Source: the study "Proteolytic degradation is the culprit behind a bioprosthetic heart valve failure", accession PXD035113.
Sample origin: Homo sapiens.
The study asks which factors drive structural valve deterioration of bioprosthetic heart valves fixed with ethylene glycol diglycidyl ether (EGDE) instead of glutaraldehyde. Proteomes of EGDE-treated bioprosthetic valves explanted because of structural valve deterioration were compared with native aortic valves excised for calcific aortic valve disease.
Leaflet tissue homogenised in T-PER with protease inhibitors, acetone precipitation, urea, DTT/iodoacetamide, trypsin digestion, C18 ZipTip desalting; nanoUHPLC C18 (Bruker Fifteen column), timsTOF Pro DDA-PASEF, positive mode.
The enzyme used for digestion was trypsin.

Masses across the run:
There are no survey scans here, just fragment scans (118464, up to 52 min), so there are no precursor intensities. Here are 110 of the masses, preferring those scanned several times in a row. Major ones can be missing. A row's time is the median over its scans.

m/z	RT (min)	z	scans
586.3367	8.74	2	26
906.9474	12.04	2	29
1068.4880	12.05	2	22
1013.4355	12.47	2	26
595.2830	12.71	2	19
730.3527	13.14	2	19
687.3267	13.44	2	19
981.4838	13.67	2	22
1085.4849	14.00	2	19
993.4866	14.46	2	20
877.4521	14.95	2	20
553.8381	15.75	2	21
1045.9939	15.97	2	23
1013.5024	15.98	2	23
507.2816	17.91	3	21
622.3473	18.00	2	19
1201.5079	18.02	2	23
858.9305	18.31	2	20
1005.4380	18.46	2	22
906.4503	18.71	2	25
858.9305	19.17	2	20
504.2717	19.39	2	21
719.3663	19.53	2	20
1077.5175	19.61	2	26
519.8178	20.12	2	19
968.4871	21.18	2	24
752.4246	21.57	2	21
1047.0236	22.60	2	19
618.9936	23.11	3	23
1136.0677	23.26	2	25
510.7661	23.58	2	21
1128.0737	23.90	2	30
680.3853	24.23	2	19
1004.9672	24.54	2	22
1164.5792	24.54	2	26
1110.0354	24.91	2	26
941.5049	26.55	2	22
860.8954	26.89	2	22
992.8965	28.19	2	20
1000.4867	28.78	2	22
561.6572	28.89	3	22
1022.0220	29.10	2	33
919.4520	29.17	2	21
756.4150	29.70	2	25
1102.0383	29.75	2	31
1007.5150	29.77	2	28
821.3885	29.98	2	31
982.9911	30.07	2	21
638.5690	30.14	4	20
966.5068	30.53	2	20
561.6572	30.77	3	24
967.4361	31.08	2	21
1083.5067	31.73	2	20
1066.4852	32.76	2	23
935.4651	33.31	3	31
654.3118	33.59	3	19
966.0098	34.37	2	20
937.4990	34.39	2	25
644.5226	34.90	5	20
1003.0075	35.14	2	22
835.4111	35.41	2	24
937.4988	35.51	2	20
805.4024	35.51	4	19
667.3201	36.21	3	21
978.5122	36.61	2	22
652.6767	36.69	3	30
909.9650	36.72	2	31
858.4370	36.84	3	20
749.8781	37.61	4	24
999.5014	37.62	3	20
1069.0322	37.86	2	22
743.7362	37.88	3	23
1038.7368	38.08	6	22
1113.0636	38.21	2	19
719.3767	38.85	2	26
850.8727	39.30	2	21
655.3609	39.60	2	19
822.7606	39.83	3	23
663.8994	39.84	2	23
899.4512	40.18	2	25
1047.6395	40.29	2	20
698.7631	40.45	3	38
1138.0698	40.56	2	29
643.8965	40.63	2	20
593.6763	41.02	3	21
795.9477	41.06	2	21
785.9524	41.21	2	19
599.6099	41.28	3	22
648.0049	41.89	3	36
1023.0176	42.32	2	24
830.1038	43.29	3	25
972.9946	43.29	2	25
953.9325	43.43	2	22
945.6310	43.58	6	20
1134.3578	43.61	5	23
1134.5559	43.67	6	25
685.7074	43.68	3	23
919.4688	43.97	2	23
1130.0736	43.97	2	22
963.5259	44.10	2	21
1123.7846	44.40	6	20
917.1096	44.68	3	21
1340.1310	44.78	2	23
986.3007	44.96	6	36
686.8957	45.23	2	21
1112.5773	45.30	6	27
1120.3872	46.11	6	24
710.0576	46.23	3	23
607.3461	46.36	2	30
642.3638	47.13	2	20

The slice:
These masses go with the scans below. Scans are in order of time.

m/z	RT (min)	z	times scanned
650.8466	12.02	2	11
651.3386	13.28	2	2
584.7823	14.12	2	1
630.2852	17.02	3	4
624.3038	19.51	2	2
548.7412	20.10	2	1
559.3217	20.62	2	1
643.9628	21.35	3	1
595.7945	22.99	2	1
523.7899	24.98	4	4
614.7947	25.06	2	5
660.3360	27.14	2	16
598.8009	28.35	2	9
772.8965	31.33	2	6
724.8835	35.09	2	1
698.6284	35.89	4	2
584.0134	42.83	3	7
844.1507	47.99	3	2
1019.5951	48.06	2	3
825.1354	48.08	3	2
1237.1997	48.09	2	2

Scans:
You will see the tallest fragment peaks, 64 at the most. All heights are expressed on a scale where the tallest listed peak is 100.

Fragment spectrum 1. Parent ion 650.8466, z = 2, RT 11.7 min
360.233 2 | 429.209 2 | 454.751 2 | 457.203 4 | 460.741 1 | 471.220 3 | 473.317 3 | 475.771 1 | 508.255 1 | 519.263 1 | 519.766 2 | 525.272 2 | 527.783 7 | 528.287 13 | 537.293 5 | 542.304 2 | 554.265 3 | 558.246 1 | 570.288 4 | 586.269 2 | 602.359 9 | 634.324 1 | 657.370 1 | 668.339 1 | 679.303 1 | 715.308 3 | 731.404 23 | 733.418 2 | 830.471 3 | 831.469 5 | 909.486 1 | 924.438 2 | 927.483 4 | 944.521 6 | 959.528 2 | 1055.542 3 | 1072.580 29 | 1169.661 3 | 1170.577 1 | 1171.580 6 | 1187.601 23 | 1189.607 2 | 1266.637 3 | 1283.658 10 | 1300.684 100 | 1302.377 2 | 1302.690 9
What it could be:
* IDQNVEELKGR, 0.99
Ions assigned: 1300.684 is precursor; 1072.580 is y9; 731.404 is y6; 1187.601 is y10; 528.287 is y9-NH3 2+; 602.359 is y5; 527.783 is y9-H2O 2+; 944.521 is y8; 570.288 is b5; 457.203 is int DQNV; 927.483 is y8-NH3; 1055.542 is y9-NH3; 473.317 is y4; 471.220 is b4; 830.471 is y7; 360.233 is y3; 924.438 is b8-NH3; 1170.577 is y10-NH3

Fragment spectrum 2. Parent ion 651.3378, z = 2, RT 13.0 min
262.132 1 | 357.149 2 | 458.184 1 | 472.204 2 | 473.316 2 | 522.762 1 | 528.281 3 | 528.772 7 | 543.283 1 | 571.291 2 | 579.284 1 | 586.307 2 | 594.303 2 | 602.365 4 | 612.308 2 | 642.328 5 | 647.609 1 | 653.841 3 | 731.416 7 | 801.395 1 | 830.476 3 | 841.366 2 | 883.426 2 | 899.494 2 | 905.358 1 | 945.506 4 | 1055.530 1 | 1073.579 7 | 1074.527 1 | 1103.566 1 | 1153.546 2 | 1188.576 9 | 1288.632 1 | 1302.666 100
Compared with scan 1, the neutral mass is about 0.98 Da heavier. Recurring here: scan 1's y4, y5, y6 and y7. Shifted by that mass: scan 1's b4 to 472.204, y8 to 945.506, y9 to 1073.579, y10 to 1188.576.
What it could be:
* IDQN[Deamidated]VEELKGR, 0.98
Ions assigned: 1188.576 is y10; 528.772 is y9-NH3 2+; 1073.579 is y9; 731.416 is y6; 642.328 is precursor-H2O 2+; 945.506 is y8; 602.365 is y5; 528.281 is y9-H2O 2+; 830.476 is y7; 473.316 is y4; 472.204 is b4; 1055.530 is y9-H2O

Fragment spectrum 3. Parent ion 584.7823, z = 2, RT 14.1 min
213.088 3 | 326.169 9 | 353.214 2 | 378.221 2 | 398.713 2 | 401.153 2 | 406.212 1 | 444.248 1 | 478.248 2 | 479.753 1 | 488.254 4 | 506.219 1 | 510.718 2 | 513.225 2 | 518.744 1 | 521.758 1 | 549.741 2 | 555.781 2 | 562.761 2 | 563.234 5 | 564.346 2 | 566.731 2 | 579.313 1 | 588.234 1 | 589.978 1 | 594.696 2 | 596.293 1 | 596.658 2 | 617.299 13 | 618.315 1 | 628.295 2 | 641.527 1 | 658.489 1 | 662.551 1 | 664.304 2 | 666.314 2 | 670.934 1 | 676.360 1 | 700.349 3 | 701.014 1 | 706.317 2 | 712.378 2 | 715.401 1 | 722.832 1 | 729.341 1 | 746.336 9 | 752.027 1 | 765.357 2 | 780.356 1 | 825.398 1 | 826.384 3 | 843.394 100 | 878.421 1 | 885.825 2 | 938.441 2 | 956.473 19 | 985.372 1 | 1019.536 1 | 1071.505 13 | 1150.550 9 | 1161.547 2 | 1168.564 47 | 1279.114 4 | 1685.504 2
What it could be:
* PDLPEENQAR, 0.99
Ions assigned: 843.394 is y7; 956.473 is y8; 617.299 is y5; 1071.505 is y9; 746.336 is y6; 326.169 is b3; 488.254 is y4; 213.088 is b2

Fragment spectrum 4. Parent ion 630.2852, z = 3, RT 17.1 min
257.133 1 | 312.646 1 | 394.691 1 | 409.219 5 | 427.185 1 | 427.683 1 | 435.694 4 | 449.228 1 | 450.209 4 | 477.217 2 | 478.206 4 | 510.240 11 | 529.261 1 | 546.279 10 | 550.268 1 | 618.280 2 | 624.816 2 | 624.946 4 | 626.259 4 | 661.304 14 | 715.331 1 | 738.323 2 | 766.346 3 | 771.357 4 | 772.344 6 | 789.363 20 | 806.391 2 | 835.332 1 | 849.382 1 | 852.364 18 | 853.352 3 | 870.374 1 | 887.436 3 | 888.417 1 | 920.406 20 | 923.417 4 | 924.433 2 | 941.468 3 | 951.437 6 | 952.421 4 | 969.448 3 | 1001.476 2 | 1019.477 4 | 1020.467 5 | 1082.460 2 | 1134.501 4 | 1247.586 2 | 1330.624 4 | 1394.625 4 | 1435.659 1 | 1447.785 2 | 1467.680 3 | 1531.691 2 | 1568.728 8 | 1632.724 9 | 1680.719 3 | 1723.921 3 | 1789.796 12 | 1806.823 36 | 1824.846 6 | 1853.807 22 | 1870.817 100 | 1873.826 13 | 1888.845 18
What it could be:
* QQTHM[Oxidation]LDVMQDHFSR, 0.99
Ions assigned: 789.363 is y6; 920.406 is y7; 852.364 is b7-H2O; 1888.845 is precursor; 661.304 is y5; 510.240 is y8 2+; 546.279 is y4; 1632.724 is y13; 1568.728 is y13-CH4SO; 951.437 is b8-H2O; 772.344 is y6-NH3; 409.219 is y3; 1394.625 is y11; 952.421 is b8-NH3; 478.206 is b4-NH3; 1330.624 is y11-CH4SO; 771.357 is y6-H2O; 1019.477 is y8; 1134.501 is y9; 435.694 is b7 2+; 969.448 is b8; 853.352 is b7-NH3; 766.346 is y12 2+; 1467.680 is y12-CH4SO; 1082.460 is b9-H2O; 1531.691 is y12; 1247.586 is y10; 738.323 is b6-NH3; 1001.476 is y8-H2O; 477.217 is b4-H2O; 427.683 is b7-NH3 2+ iso1; 427.185 is b7-NH3 2+; 870.374 is b7; 529.261 is y4-NH3

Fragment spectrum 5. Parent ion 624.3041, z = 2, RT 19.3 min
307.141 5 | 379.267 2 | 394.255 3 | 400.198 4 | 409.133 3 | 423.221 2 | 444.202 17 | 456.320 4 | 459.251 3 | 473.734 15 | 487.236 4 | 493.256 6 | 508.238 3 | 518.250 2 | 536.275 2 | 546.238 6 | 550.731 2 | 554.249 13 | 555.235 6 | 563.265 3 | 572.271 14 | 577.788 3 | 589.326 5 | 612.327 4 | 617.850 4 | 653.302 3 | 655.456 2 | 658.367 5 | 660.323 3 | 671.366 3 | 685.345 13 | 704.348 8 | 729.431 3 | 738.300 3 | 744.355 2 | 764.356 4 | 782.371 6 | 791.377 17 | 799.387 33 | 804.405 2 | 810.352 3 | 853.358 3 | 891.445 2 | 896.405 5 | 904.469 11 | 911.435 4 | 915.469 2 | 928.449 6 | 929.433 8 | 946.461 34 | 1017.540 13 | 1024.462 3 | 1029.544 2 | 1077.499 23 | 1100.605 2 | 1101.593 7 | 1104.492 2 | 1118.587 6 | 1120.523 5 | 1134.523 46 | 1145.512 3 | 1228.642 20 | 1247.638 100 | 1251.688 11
What it could be:
* LGMFNIQHC[Carbamidomethyl]K, 0.99
Ions assigned: 1134.523 is y9; 946.461 is y7; 799.387 is y6; 1077.499 is y8; 444.202 is y3; 473.734 is y7 2+; 572.271 is y4; 685.345 is y5; 554.249 is y4-H2O; 929.433 is y7-NH3; 546.238 is b5-NH3; 493.256 is int NIQH; 782.371 is y6-NH3; 555.235 is y4-NH3; 307.141 is y2; 400.198 is y6 2+; 563.265 is b5; 804.405 is b7

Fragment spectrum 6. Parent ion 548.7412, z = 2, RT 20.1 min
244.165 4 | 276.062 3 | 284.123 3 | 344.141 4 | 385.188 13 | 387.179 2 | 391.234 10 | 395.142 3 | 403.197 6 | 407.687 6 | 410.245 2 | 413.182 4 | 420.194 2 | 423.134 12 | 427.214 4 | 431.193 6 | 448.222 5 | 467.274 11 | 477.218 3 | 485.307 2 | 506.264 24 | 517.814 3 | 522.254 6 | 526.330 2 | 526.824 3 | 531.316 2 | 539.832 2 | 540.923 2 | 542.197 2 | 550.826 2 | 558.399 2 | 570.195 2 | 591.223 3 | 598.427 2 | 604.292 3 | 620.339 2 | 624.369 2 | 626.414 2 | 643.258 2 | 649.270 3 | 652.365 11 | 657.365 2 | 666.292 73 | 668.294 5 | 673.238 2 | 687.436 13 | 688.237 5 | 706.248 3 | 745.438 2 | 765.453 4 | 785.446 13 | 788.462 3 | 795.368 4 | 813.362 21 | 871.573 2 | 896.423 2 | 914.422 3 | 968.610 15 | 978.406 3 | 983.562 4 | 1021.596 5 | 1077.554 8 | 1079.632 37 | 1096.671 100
What it could be: not identified

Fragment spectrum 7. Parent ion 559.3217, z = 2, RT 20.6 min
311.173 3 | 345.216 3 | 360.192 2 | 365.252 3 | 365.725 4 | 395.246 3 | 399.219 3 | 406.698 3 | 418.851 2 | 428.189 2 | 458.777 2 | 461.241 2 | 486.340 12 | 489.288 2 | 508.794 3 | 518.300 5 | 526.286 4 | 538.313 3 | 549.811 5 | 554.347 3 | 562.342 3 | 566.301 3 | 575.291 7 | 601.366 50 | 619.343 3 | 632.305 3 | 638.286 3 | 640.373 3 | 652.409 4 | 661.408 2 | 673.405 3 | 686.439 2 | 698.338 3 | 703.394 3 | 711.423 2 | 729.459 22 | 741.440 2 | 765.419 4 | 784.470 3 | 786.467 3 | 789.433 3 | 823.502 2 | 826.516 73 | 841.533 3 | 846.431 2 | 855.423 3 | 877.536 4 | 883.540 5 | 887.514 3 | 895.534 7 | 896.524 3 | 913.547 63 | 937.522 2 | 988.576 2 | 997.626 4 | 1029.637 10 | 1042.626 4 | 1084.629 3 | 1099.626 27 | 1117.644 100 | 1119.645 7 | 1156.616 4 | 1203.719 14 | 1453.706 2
What it could be:
* GFSPKDVLVR, 0.99
Ions assigned: 1117.644 is precursor; 826.516 is y7; 913.547 is y8; 601.366 is y5; 729.459 is y6; 486.340 is y4; 895.534 is y8-H2O; 632.305 is b6; 896.524 is y8-NH3

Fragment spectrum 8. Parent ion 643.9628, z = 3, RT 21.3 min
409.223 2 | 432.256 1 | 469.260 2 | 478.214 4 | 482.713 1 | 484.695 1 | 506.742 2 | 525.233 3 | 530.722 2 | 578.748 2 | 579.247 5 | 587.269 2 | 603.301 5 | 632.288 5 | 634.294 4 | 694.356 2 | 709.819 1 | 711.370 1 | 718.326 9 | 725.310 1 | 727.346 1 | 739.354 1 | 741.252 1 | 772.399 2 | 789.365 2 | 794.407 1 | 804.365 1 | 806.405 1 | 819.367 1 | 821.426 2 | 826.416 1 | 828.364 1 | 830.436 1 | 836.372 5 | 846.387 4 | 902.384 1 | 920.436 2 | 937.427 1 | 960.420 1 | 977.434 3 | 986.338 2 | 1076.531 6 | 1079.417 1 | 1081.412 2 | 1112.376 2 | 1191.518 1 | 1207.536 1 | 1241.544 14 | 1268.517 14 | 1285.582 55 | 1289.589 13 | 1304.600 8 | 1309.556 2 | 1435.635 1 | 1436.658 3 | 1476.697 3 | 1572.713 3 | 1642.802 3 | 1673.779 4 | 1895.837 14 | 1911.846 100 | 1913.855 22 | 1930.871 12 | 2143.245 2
What it could be:
* QQTHMLDVMQDH[Carbamidomethyl]FSR, 0.40
Ions assigned: 718.326 is y5; 1304.600 is y10; 836.372 is b7-H2O; 603.301 is y4; 846.387 is y6; 1673.779 is y13; 478.214 is b4-NH3; 1572.713 is y12; 977.434 is y7; 587.269 is y9-H2O 2+; 1309.556 is b11-H2O; 409.223 is y3; 1191.518 is y9; 828.364 is y6-H2O; 739.354 is b6; 1435.635 is y11; 709.819 is y11-NH3 2+

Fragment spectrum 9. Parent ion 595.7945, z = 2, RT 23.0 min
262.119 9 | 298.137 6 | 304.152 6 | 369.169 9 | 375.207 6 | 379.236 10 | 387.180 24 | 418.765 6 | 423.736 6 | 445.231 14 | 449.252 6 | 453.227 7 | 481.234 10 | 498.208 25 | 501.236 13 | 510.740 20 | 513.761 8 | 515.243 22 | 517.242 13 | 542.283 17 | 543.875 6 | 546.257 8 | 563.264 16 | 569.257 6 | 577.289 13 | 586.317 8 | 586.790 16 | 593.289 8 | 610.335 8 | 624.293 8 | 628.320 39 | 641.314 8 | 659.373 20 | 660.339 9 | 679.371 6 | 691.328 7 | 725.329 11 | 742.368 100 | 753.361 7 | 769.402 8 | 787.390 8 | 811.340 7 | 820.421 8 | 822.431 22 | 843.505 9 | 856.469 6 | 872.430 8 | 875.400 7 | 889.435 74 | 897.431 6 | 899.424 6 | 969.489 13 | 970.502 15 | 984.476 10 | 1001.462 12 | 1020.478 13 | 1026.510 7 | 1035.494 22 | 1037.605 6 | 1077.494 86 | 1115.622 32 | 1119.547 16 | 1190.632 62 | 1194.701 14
Relative to scan 5, the neutral mass is about 57.02 Da lighter. Recurring here: that scan's b5. Moved by the same mass: that scan's y3 to 387.180, y4 to 515.243, y5 to 628.320, y6 to 742.368, y7 to 889.435.
What it could be:
* LGMFNIQHCK, 0.99
Ions assigned: 742.368 is y6; 1077.494 is y9; 889.435 is y7; 628.320 is y5; 498.208 is y4-NH3; 387.180 is y3; 515.243 is y4; 510.740 is y8 2+; 563.264 is b5; 586.790 is precursor-H2O 2+; 1020.478 is y8; 262.119 is int FN; 369.169 is y3-H2O

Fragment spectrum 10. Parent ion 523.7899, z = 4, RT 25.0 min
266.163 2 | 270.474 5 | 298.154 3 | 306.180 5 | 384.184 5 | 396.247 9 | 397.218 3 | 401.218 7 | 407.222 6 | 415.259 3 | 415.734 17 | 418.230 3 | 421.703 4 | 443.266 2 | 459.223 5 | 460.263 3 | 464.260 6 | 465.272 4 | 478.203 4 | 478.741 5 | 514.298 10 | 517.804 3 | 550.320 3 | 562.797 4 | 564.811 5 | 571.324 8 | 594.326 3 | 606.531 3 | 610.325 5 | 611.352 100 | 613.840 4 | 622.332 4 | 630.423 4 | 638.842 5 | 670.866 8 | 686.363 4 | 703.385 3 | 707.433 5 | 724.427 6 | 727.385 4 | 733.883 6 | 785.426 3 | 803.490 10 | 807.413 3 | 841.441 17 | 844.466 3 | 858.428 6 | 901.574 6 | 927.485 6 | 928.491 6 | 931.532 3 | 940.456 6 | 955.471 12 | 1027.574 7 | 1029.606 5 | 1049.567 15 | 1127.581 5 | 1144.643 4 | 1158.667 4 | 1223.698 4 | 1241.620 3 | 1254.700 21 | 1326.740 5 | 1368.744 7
What it could be:
* KWVPYRVPNNNLPIPER, 0.90
Ions assigned: 611.352 is y5; 415.734 is b6 2+; 514.298 is y4; 396.247 is b3-H2O; 1368.744 is b11; 401.218 is y3; 407.222 is b6-NH3 2+; 724.427 is y6; 384.184 is y3-NH3; 306.180 is y5 2+; 727.385 is int PYRVPN; 465.272 is b7 2+; 298.154 is b2-NH3; 594.326 is y5-NH3; 397.218 is b3-NH3

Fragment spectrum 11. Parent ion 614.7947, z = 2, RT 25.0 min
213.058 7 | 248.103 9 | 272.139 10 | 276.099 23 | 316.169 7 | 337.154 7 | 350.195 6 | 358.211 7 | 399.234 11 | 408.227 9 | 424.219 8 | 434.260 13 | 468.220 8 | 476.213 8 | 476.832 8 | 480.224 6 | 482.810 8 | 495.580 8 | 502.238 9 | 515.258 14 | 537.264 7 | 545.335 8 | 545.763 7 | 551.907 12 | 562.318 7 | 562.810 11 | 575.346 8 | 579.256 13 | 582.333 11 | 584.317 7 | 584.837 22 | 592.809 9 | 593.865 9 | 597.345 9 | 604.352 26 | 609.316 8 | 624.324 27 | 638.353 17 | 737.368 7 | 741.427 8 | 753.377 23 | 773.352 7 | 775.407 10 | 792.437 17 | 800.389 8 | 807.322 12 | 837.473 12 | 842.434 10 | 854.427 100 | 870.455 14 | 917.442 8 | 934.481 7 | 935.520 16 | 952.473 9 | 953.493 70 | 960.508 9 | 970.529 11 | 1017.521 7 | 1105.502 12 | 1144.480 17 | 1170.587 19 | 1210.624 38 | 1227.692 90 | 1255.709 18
What it could be:
* GW[Dioxidation]VTDGFSSLK, 0.90
Ions assigned: 854.427 is y8; 953.493 is y9; 753.377 is y7; 276.099 is b2; 638.353 is y6; 434.260 is y4; 248.103 is a2; 476.213 is b4

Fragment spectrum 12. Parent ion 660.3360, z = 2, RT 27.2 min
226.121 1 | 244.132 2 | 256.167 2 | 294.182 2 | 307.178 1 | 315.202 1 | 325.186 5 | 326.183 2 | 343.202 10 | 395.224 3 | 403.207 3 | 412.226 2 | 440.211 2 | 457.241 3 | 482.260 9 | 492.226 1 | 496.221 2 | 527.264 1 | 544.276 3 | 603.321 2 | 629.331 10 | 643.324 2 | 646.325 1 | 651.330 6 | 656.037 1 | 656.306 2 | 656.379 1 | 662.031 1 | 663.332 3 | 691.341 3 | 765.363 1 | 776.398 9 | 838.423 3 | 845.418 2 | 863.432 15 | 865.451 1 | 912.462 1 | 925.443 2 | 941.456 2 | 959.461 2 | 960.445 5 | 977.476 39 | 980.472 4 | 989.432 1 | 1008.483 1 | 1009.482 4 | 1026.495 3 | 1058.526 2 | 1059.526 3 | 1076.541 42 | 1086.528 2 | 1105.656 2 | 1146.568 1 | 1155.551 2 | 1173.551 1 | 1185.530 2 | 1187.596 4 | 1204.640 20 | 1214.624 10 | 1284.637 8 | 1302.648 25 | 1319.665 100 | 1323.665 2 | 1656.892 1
What it could be:
* DKVNSFFSTFK, 0.99
Ions assigned: 1319.665 is precursor; 1076.541 is y9; 977.476 is y8; 1204.640 is y10; 863.432 is y7; 629.331 is y5; 343.202 is b3; 776.398 is y6; 482.260 is y4; 651.330 is precursor-H2O 2+; 325.186 is b3-H2O; 960.445 is y8-NH3; 1187.596 is y10-NH3; 1009.482 is b9-NH3; 1059.526 is y9-NH3; 691.341 is b6; 544.276 is b5; 457.241 is b4; 1026.495 is b9; 838.423 is b7; 395.224 is y3; 244.132 is b2; 496.221 is int NSFF; 1155.551 is b10-H2O; 294.182 is y2; 925.443 is b8; 1058.526 is y9-H2O; 440.211 is b4-NH3; 845.418 is y7-H2O; 959.461 is y8-H2O; 315.202 is a3; 1008.483 is b9-H2O; 1173.551 is b10; 226.121 is b2-H2O

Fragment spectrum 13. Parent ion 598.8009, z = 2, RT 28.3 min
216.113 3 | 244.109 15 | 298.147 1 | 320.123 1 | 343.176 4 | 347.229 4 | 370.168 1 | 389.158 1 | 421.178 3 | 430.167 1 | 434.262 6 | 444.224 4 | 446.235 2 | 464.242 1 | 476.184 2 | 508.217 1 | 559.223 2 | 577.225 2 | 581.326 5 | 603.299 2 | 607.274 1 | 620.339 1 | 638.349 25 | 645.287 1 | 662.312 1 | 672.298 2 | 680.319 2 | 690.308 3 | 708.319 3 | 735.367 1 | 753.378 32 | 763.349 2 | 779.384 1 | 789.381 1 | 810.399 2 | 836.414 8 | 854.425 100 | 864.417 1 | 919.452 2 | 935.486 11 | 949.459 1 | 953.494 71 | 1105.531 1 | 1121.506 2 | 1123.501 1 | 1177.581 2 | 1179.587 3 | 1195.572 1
Compared with scan 11, the neutral mass is about 31.99 Da lighter. Recurring here: that scan's y4, y6, y7, y8 and y9. Moved by the same mass: scan 11's b2 to 244.109, b4 to 444.224.
What it could be:
* GWVTDGFSSLK, 0.99
Ions assigned: 854.425 is y8; 953.494 is y9; 753.378 is y7; 638.349 is y6; 244.109 is b2; 935.486 is y9-H2O; 836.414 is y8-H2O; 434.262 is y4; 581.326 is y5; 347.229 is y3; 343.176 is b3; 444.224 is b4; 216.113 is a2; 763.349 is b7; 735.367 is y7-H2O; 620.339 is y6-H2O; 320.123 is int DGF

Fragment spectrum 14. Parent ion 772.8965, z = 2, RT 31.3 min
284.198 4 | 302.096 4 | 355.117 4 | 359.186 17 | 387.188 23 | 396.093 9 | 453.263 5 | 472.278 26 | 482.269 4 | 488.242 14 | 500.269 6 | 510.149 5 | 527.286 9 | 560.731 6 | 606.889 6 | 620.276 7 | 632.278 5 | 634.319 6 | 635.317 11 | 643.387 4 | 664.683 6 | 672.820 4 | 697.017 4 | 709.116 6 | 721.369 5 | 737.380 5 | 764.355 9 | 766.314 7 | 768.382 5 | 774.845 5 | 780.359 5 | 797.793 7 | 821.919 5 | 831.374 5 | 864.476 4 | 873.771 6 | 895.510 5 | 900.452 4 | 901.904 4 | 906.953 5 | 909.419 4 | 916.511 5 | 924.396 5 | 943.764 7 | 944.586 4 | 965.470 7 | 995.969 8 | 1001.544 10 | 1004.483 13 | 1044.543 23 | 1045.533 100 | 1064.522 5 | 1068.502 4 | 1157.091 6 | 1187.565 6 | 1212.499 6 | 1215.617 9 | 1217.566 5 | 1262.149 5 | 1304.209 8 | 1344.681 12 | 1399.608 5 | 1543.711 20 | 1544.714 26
What it could be:
* ISEGLPALEFPN[Deamidated]EK, 0.80
Ions assigned: 1045.533 is y9; 472.278 is a5; 387.188 is b4; 488.242 is y4; 1344.681 is y12; 635.317 is y5; 1215.617 is y11; 764.355 is y6; 500.269 is b5; 482.269 is b5-H2O

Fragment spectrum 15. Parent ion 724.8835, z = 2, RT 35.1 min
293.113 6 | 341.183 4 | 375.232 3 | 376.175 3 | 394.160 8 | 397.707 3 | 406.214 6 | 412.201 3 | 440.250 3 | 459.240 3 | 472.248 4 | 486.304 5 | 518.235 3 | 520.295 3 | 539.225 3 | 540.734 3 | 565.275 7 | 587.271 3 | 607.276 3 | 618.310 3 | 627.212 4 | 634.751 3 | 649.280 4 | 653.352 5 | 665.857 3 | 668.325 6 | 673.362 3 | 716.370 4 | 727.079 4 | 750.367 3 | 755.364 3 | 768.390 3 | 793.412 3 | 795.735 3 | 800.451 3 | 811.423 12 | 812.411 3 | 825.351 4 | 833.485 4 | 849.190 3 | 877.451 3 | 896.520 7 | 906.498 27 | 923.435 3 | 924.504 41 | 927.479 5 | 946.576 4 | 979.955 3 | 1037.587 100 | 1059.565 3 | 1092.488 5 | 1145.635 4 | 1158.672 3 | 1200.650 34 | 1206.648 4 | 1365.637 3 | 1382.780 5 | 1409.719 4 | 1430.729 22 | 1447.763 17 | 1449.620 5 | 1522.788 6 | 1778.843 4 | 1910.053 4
What it could be:
* RPWNVASLIYET, 0.65
Ions assigned: 1037.587 is b9; 924.504 is b8; 1200.650 is b10; 906.498 is b8-H2O; 811.423 is b7; 394.160 is y3-H2O; 406.214 is b7 2+; 293.113 is int YE; 653.352 is b5; 716.370 is precursor-NH3 2+; 793.412 is b7-H2O

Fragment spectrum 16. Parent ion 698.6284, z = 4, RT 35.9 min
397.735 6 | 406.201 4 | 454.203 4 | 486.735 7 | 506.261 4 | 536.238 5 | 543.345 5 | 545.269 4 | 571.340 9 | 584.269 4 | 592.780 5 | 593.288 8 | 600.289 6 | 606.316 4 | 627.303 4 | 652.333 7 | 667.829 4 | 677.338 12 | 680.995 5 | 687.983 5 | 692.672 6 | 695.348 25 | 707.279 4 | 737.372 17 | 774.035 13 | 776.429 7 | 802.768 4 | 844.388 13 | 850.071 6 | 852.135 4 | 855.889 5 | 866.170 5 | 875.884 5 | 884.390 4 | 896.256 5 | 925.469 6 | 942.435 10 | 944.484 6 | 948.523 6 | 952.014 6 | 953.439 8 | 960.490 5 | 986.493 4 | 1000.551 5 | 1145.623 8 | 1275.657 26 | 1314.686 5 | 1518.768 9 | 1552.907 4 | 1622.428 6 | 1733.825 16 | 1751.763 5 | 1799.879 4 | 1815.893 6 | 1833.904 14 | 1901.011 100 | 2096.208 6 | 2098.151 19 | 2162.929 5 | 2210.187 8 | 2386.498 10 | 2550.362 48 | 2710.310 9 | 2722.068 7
What it could be:
* QLPGGQNPVSYVYLEVVSKHFSKSK, 0.90
Ions assigned: 1901.011 is y16; 2550.362 is y23; 1275.657 is y23 2+; 695.348 is b7; 677.338 is b7-H2O; 776.429 is y13 2+; 948.523 is y8; 1000.551 is y17 2+; 960.490 is b10-H2O; 1314.686 is b24-NH3 2+; 454.203 is int PGGQN

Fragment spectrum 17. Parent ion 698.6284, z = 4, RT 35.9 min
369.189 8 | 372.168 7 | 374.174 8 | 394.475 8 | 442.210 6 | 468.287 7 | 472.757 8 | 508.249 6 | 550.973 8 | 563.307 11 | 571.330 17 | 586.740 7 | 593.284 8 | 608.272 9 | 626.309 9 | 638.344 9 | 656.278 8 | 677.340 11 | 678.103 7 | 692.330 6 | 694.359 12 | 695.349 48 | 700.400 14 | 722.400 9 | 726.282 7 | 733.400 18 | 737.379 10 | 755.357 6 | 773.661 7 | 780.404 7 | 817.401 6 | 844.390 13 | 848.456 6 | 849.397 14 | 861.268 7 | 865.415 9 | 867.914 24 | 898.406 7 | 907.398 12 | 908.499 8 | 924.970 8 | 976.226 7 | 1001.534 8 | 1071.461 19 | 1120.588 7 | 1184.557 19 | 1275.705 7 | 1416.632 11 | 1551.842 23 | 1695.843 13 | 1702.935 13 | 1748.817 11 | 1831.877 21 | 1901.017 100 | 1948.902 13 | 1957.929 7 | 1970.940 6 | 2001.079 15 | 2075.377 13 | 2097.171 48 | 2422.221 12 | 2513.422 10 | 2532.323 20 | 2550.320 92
Same precursor as scan 16 and at about the same time. Recurring here: that scan's b7, y16 and y23.
What it could be:
* QLPGGQNPVSYVYLEVVSKHFSKSK, 0.90
Ions assigned: 1901.017 is y16; 2550.320 is y23; 2097.171 is y18; 695.349 is b7; 1551.842 is y13; 2532.323 is y23-H2O; 733.400 is y6; 694.359 is precursor-NH3 4+; 677.340 is b7-H2O; 638.344 is y11 2+; 550.973 is y14 3+; 372.168 is int HFS; 1275.705 is y11; 780.404 is y20 3+

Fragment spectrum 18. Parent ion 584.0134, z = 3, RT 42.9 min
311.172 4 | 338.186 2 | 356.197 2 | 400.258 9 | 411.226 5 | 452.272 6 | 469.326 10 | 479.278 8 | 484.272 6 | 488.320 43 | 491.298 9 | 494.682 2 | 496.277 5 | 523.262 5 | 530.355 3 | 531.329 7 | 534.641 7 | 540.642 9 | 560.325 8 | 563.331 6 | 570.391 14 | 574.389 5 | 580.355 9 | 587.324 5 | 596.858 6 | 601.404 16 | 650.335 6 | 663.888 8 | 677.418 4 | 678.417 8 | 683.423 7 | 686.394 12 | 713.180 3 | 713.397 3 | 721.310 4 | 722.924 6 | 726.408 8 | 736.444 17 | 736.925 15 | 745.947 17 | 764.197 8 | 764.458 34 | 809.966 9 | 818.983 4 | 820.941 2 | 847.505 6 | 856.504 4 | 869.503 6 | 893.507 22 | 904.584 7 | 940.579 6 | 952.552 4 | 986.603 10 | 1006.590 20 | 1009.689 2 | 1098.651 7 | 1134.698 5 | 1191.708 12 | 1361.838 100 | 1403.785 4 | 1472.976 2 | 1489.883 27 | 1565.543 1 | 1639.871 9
What it could be:
* LFQGLGKLEYLLLSR, 0.99
Ions assigned: 1361.838 is y12; 488.320 is y4; 764.458 is y6; 1489.883 is y13; 893.507 is y7; 1006.590 is y8; 736.444 is b13-NH3 2+; 601.404 is y5; 736.925 is y13-NH3 2+; 1191.708 is y10; 809.966 is y14-H2O 2+; 1134.698 is y9; 818.983 is y14 2+

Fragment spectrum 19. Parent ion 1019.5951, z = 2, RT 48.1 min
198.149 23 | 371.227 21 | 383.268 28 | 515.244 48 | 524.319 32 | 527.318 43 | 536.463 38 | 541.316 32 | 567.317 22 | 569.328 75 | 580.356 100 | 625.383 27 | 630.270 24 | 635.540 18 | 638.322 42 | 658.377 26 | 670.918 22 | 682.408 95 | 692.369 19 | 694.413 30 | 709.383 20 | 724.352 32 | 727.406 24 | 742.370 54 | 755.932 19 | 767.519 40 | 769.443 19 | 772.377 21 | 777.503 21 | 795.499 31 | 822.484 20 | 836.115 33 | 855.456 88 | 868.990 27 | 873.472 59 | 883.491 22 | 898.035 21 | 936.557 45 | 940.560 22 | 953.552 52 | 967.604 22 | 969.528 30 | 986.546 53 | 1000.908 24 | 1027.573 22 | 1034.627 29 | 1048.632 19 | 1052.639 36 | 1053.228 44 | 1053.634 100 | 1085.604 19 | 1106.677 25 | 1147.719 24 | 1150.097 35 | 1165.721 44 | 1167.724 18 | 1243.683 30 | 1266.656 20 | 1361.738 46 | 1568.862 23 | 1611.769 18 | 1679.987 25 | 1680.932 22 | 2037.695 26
What it could be:
* GLLVGEILSAVLSQEGINIL, 0.90
Ions assigned: 682.408 is b7; 855.456 is y8-H2O; 569.328 is b6; 873.472 is y8; 986.546 is y9; 953.552 is b10; 1165.721 is b12; 1052.639 is b11; 795.499 is b8; 1243.683 is y12; 969.528 is y9-NH3; 1034.627 is b11-H2O; 383.268 is b4; 658.377 is y6; 1679.987 is b17; 1147.719 is b12-H2O; 371.227 is int LSAV; 1085.604 is y10

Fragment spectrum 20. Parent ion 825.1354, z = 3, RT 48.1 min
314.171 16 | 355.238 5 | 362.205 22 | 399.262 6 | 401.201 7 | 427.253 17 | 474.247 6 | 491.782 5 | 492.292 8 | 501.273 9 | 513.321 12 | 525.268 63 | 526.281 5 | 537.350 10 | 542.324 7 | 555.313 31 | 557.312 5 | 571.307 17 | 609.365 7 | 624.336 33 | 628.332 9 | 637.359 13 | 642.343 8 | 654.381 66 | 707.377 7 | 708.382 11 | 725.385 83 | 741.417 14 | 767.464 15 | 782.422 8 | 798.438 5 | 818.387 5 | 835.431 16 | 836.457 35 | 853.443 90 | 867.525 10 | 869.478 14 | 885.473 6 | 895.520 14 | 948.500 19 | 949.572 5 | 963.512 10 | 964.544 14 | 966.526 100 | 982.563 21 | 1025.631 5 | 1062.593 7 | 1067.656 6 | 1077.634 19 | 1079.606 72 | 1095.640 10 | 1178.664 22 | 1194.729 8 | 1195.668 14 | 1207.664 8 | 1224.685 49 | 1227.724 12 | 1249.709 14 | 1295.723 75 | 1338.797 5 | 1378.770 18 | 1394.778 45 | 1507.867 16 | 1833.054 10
What it could be:
* AELLQVLQSLEAVLIQTVYNTK, 0.99
Ions assigned: 966.526 is y8; 853.443 is y7; 725.385 is y6; 1295.723 is b12; 1079.606 is y9; 654.381 is b6; 525.268 is y4; 1224.685 is b11; 1394.778 is b13; 624.336 is y5; 555.313 is b5; 362.205 is y3; 1178.664 is y10; 982.563 is b9; 948.500 is y8-H2O; 1077.634 is b10-H2O; 1378.770 is y12; 427.253 is b4; 1507.867 is b14; 835.431 is y7-H2O; 314.171 is b3; 767.464 is b7; 1249.709 is y11; 964.544 is b9-H2O; 895.520 is b8; 637.359 is b6-NH3; 1833.054 is b17-NH3; 1095.640 is b10; 867.525 is a8; 1207.664 is b11-NH3; 401.201 is int SLEA; 1062.593 is y9-NH3; 707.377 is y6-H2O; 399.262 is a4

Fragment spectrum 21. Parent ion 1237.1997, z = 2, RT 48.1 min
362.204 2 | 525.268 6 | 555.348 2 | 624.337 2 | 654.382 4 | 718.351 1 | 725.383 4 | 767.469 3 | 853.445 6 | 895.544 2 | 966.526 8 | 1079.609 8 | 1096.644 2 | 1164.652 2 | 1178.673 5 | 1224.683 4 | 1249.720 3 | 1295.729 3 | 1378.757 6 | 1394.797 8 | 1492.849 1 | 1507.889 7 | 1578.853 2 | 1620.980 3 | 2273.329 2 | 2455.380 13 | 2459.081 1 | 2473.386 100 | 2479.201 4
Same neutral mass as scan 20, in a different charge state and at about the same time. Shared peaks include scan 20's y5, y6, y7, y8, y9, y10, y11 and y12.
What it could be:
* AELLQVLQSLEAVLIQTVYNTK, 0.99
Ions assigned: 2473.386 is precursor; 1394.797 is b13; 966.526 is y8; 1079.609 is y9; 1507.889 is b14; 525.268 is y4; 1378.757 is y12; 853.445 is y7; 1178.673 is y10; 654.382 is b6; 725.383 is y6; 1224.683 is b11; 1295.729 is b12; 1249.720 is y11; 1620.980 is b15; 767.469 is b7; 362.204 is y3; 2273.329 is y20; 1578.853 is y14; 624.337 is y5

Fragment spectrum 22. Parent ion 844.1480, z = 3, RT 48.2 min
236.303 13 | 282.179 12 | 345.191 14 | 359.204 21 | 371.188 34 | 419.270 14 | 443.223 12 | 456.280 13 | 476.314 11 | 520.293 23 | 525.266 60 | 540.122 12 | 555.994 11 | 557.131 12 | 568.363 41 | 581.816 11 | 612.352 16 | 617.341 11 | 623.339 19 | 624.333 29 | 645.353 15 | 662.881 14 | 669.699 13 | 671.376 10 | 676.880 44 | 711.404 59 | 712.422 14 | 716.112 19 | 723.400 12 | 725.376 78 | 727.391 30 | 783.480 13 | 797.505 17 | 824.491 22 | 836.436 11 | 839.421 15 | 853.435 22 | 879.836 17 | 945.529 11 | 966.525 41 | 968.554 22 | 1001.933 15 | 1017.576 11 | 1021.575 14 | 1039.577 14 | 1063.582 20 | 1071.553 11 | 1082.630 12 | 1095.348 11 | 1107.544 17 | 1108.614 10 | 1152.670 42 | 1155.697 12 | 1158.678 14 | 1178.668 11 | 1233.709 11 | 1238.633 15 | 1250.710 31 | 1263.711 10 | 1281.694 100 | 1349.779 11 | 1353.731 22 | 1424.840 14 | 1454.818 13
What it could be:
* [Carbamidomethyl]-AELLQVLQSLEAVLIQTVYNTK, 0.35
Ions assigned: 1281.694 is b11; 725.376 is y6; 525.266 is y4; 711.404 is b6; 1152.670 is b10; 966.525 is y8; 371.188 is b3; 624.333 is y5; 824.491 is b7; 853.435 is y7; 1039.577 is b9; 1021.575 is b9-H2O; 456.280 is int LIQT; 1178.668 is y10; 1263.711 is b11-H2O

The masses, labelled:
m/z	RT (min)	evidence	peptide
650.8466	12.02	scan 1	IDQNVEELKGR
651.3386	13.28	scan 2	IDQN[Deamidated]VEELKGR
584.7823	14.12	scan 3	PDLPEENQAR
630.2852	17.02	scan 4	QQTHM[Oxidation]LDVMQDHFSR
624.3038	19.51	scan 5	LGMFNIQHC[Carbamidomethyl]K
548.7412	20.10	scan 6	unknown
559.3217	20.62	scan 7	GFSPKDVLVR
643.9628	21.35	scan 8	QQTHMLDVMQDH[Carbamidomethyl]FSR (only a guess)
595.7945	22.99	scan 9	LGMFNIQHCK
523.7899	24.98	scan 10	KWVPYRVPNNNLPIPER
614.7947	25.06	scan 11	GW[Dioxidation]VTDGFSSLK
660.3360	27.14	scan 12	DKVNSFFSTFK
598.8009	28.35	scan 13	GWVTDGFSSLK
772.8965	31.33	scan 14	ISEGLPALEFPN[Deamidated]EK (uncertain)
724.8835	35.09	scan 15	RPWNVASLIYET (uncertain)
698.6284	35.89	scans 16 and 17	QLPGGQNPVSYVYLEVVSKHFSKSK
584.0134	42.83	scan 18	LFQGLGKLEYLLLSR
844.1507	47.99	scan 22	[Carbamidomethyl]-AELLQVLQSLEAVLIQTVYNTK (only a guess)
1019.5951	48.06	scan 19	GLLVGEILSAVLSQEGINIL
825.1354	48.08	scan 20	AELLQVLQSLEAVLIQTVYNTK
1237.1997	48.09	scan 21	AELLQVLQSLEAVLIQTVYNTK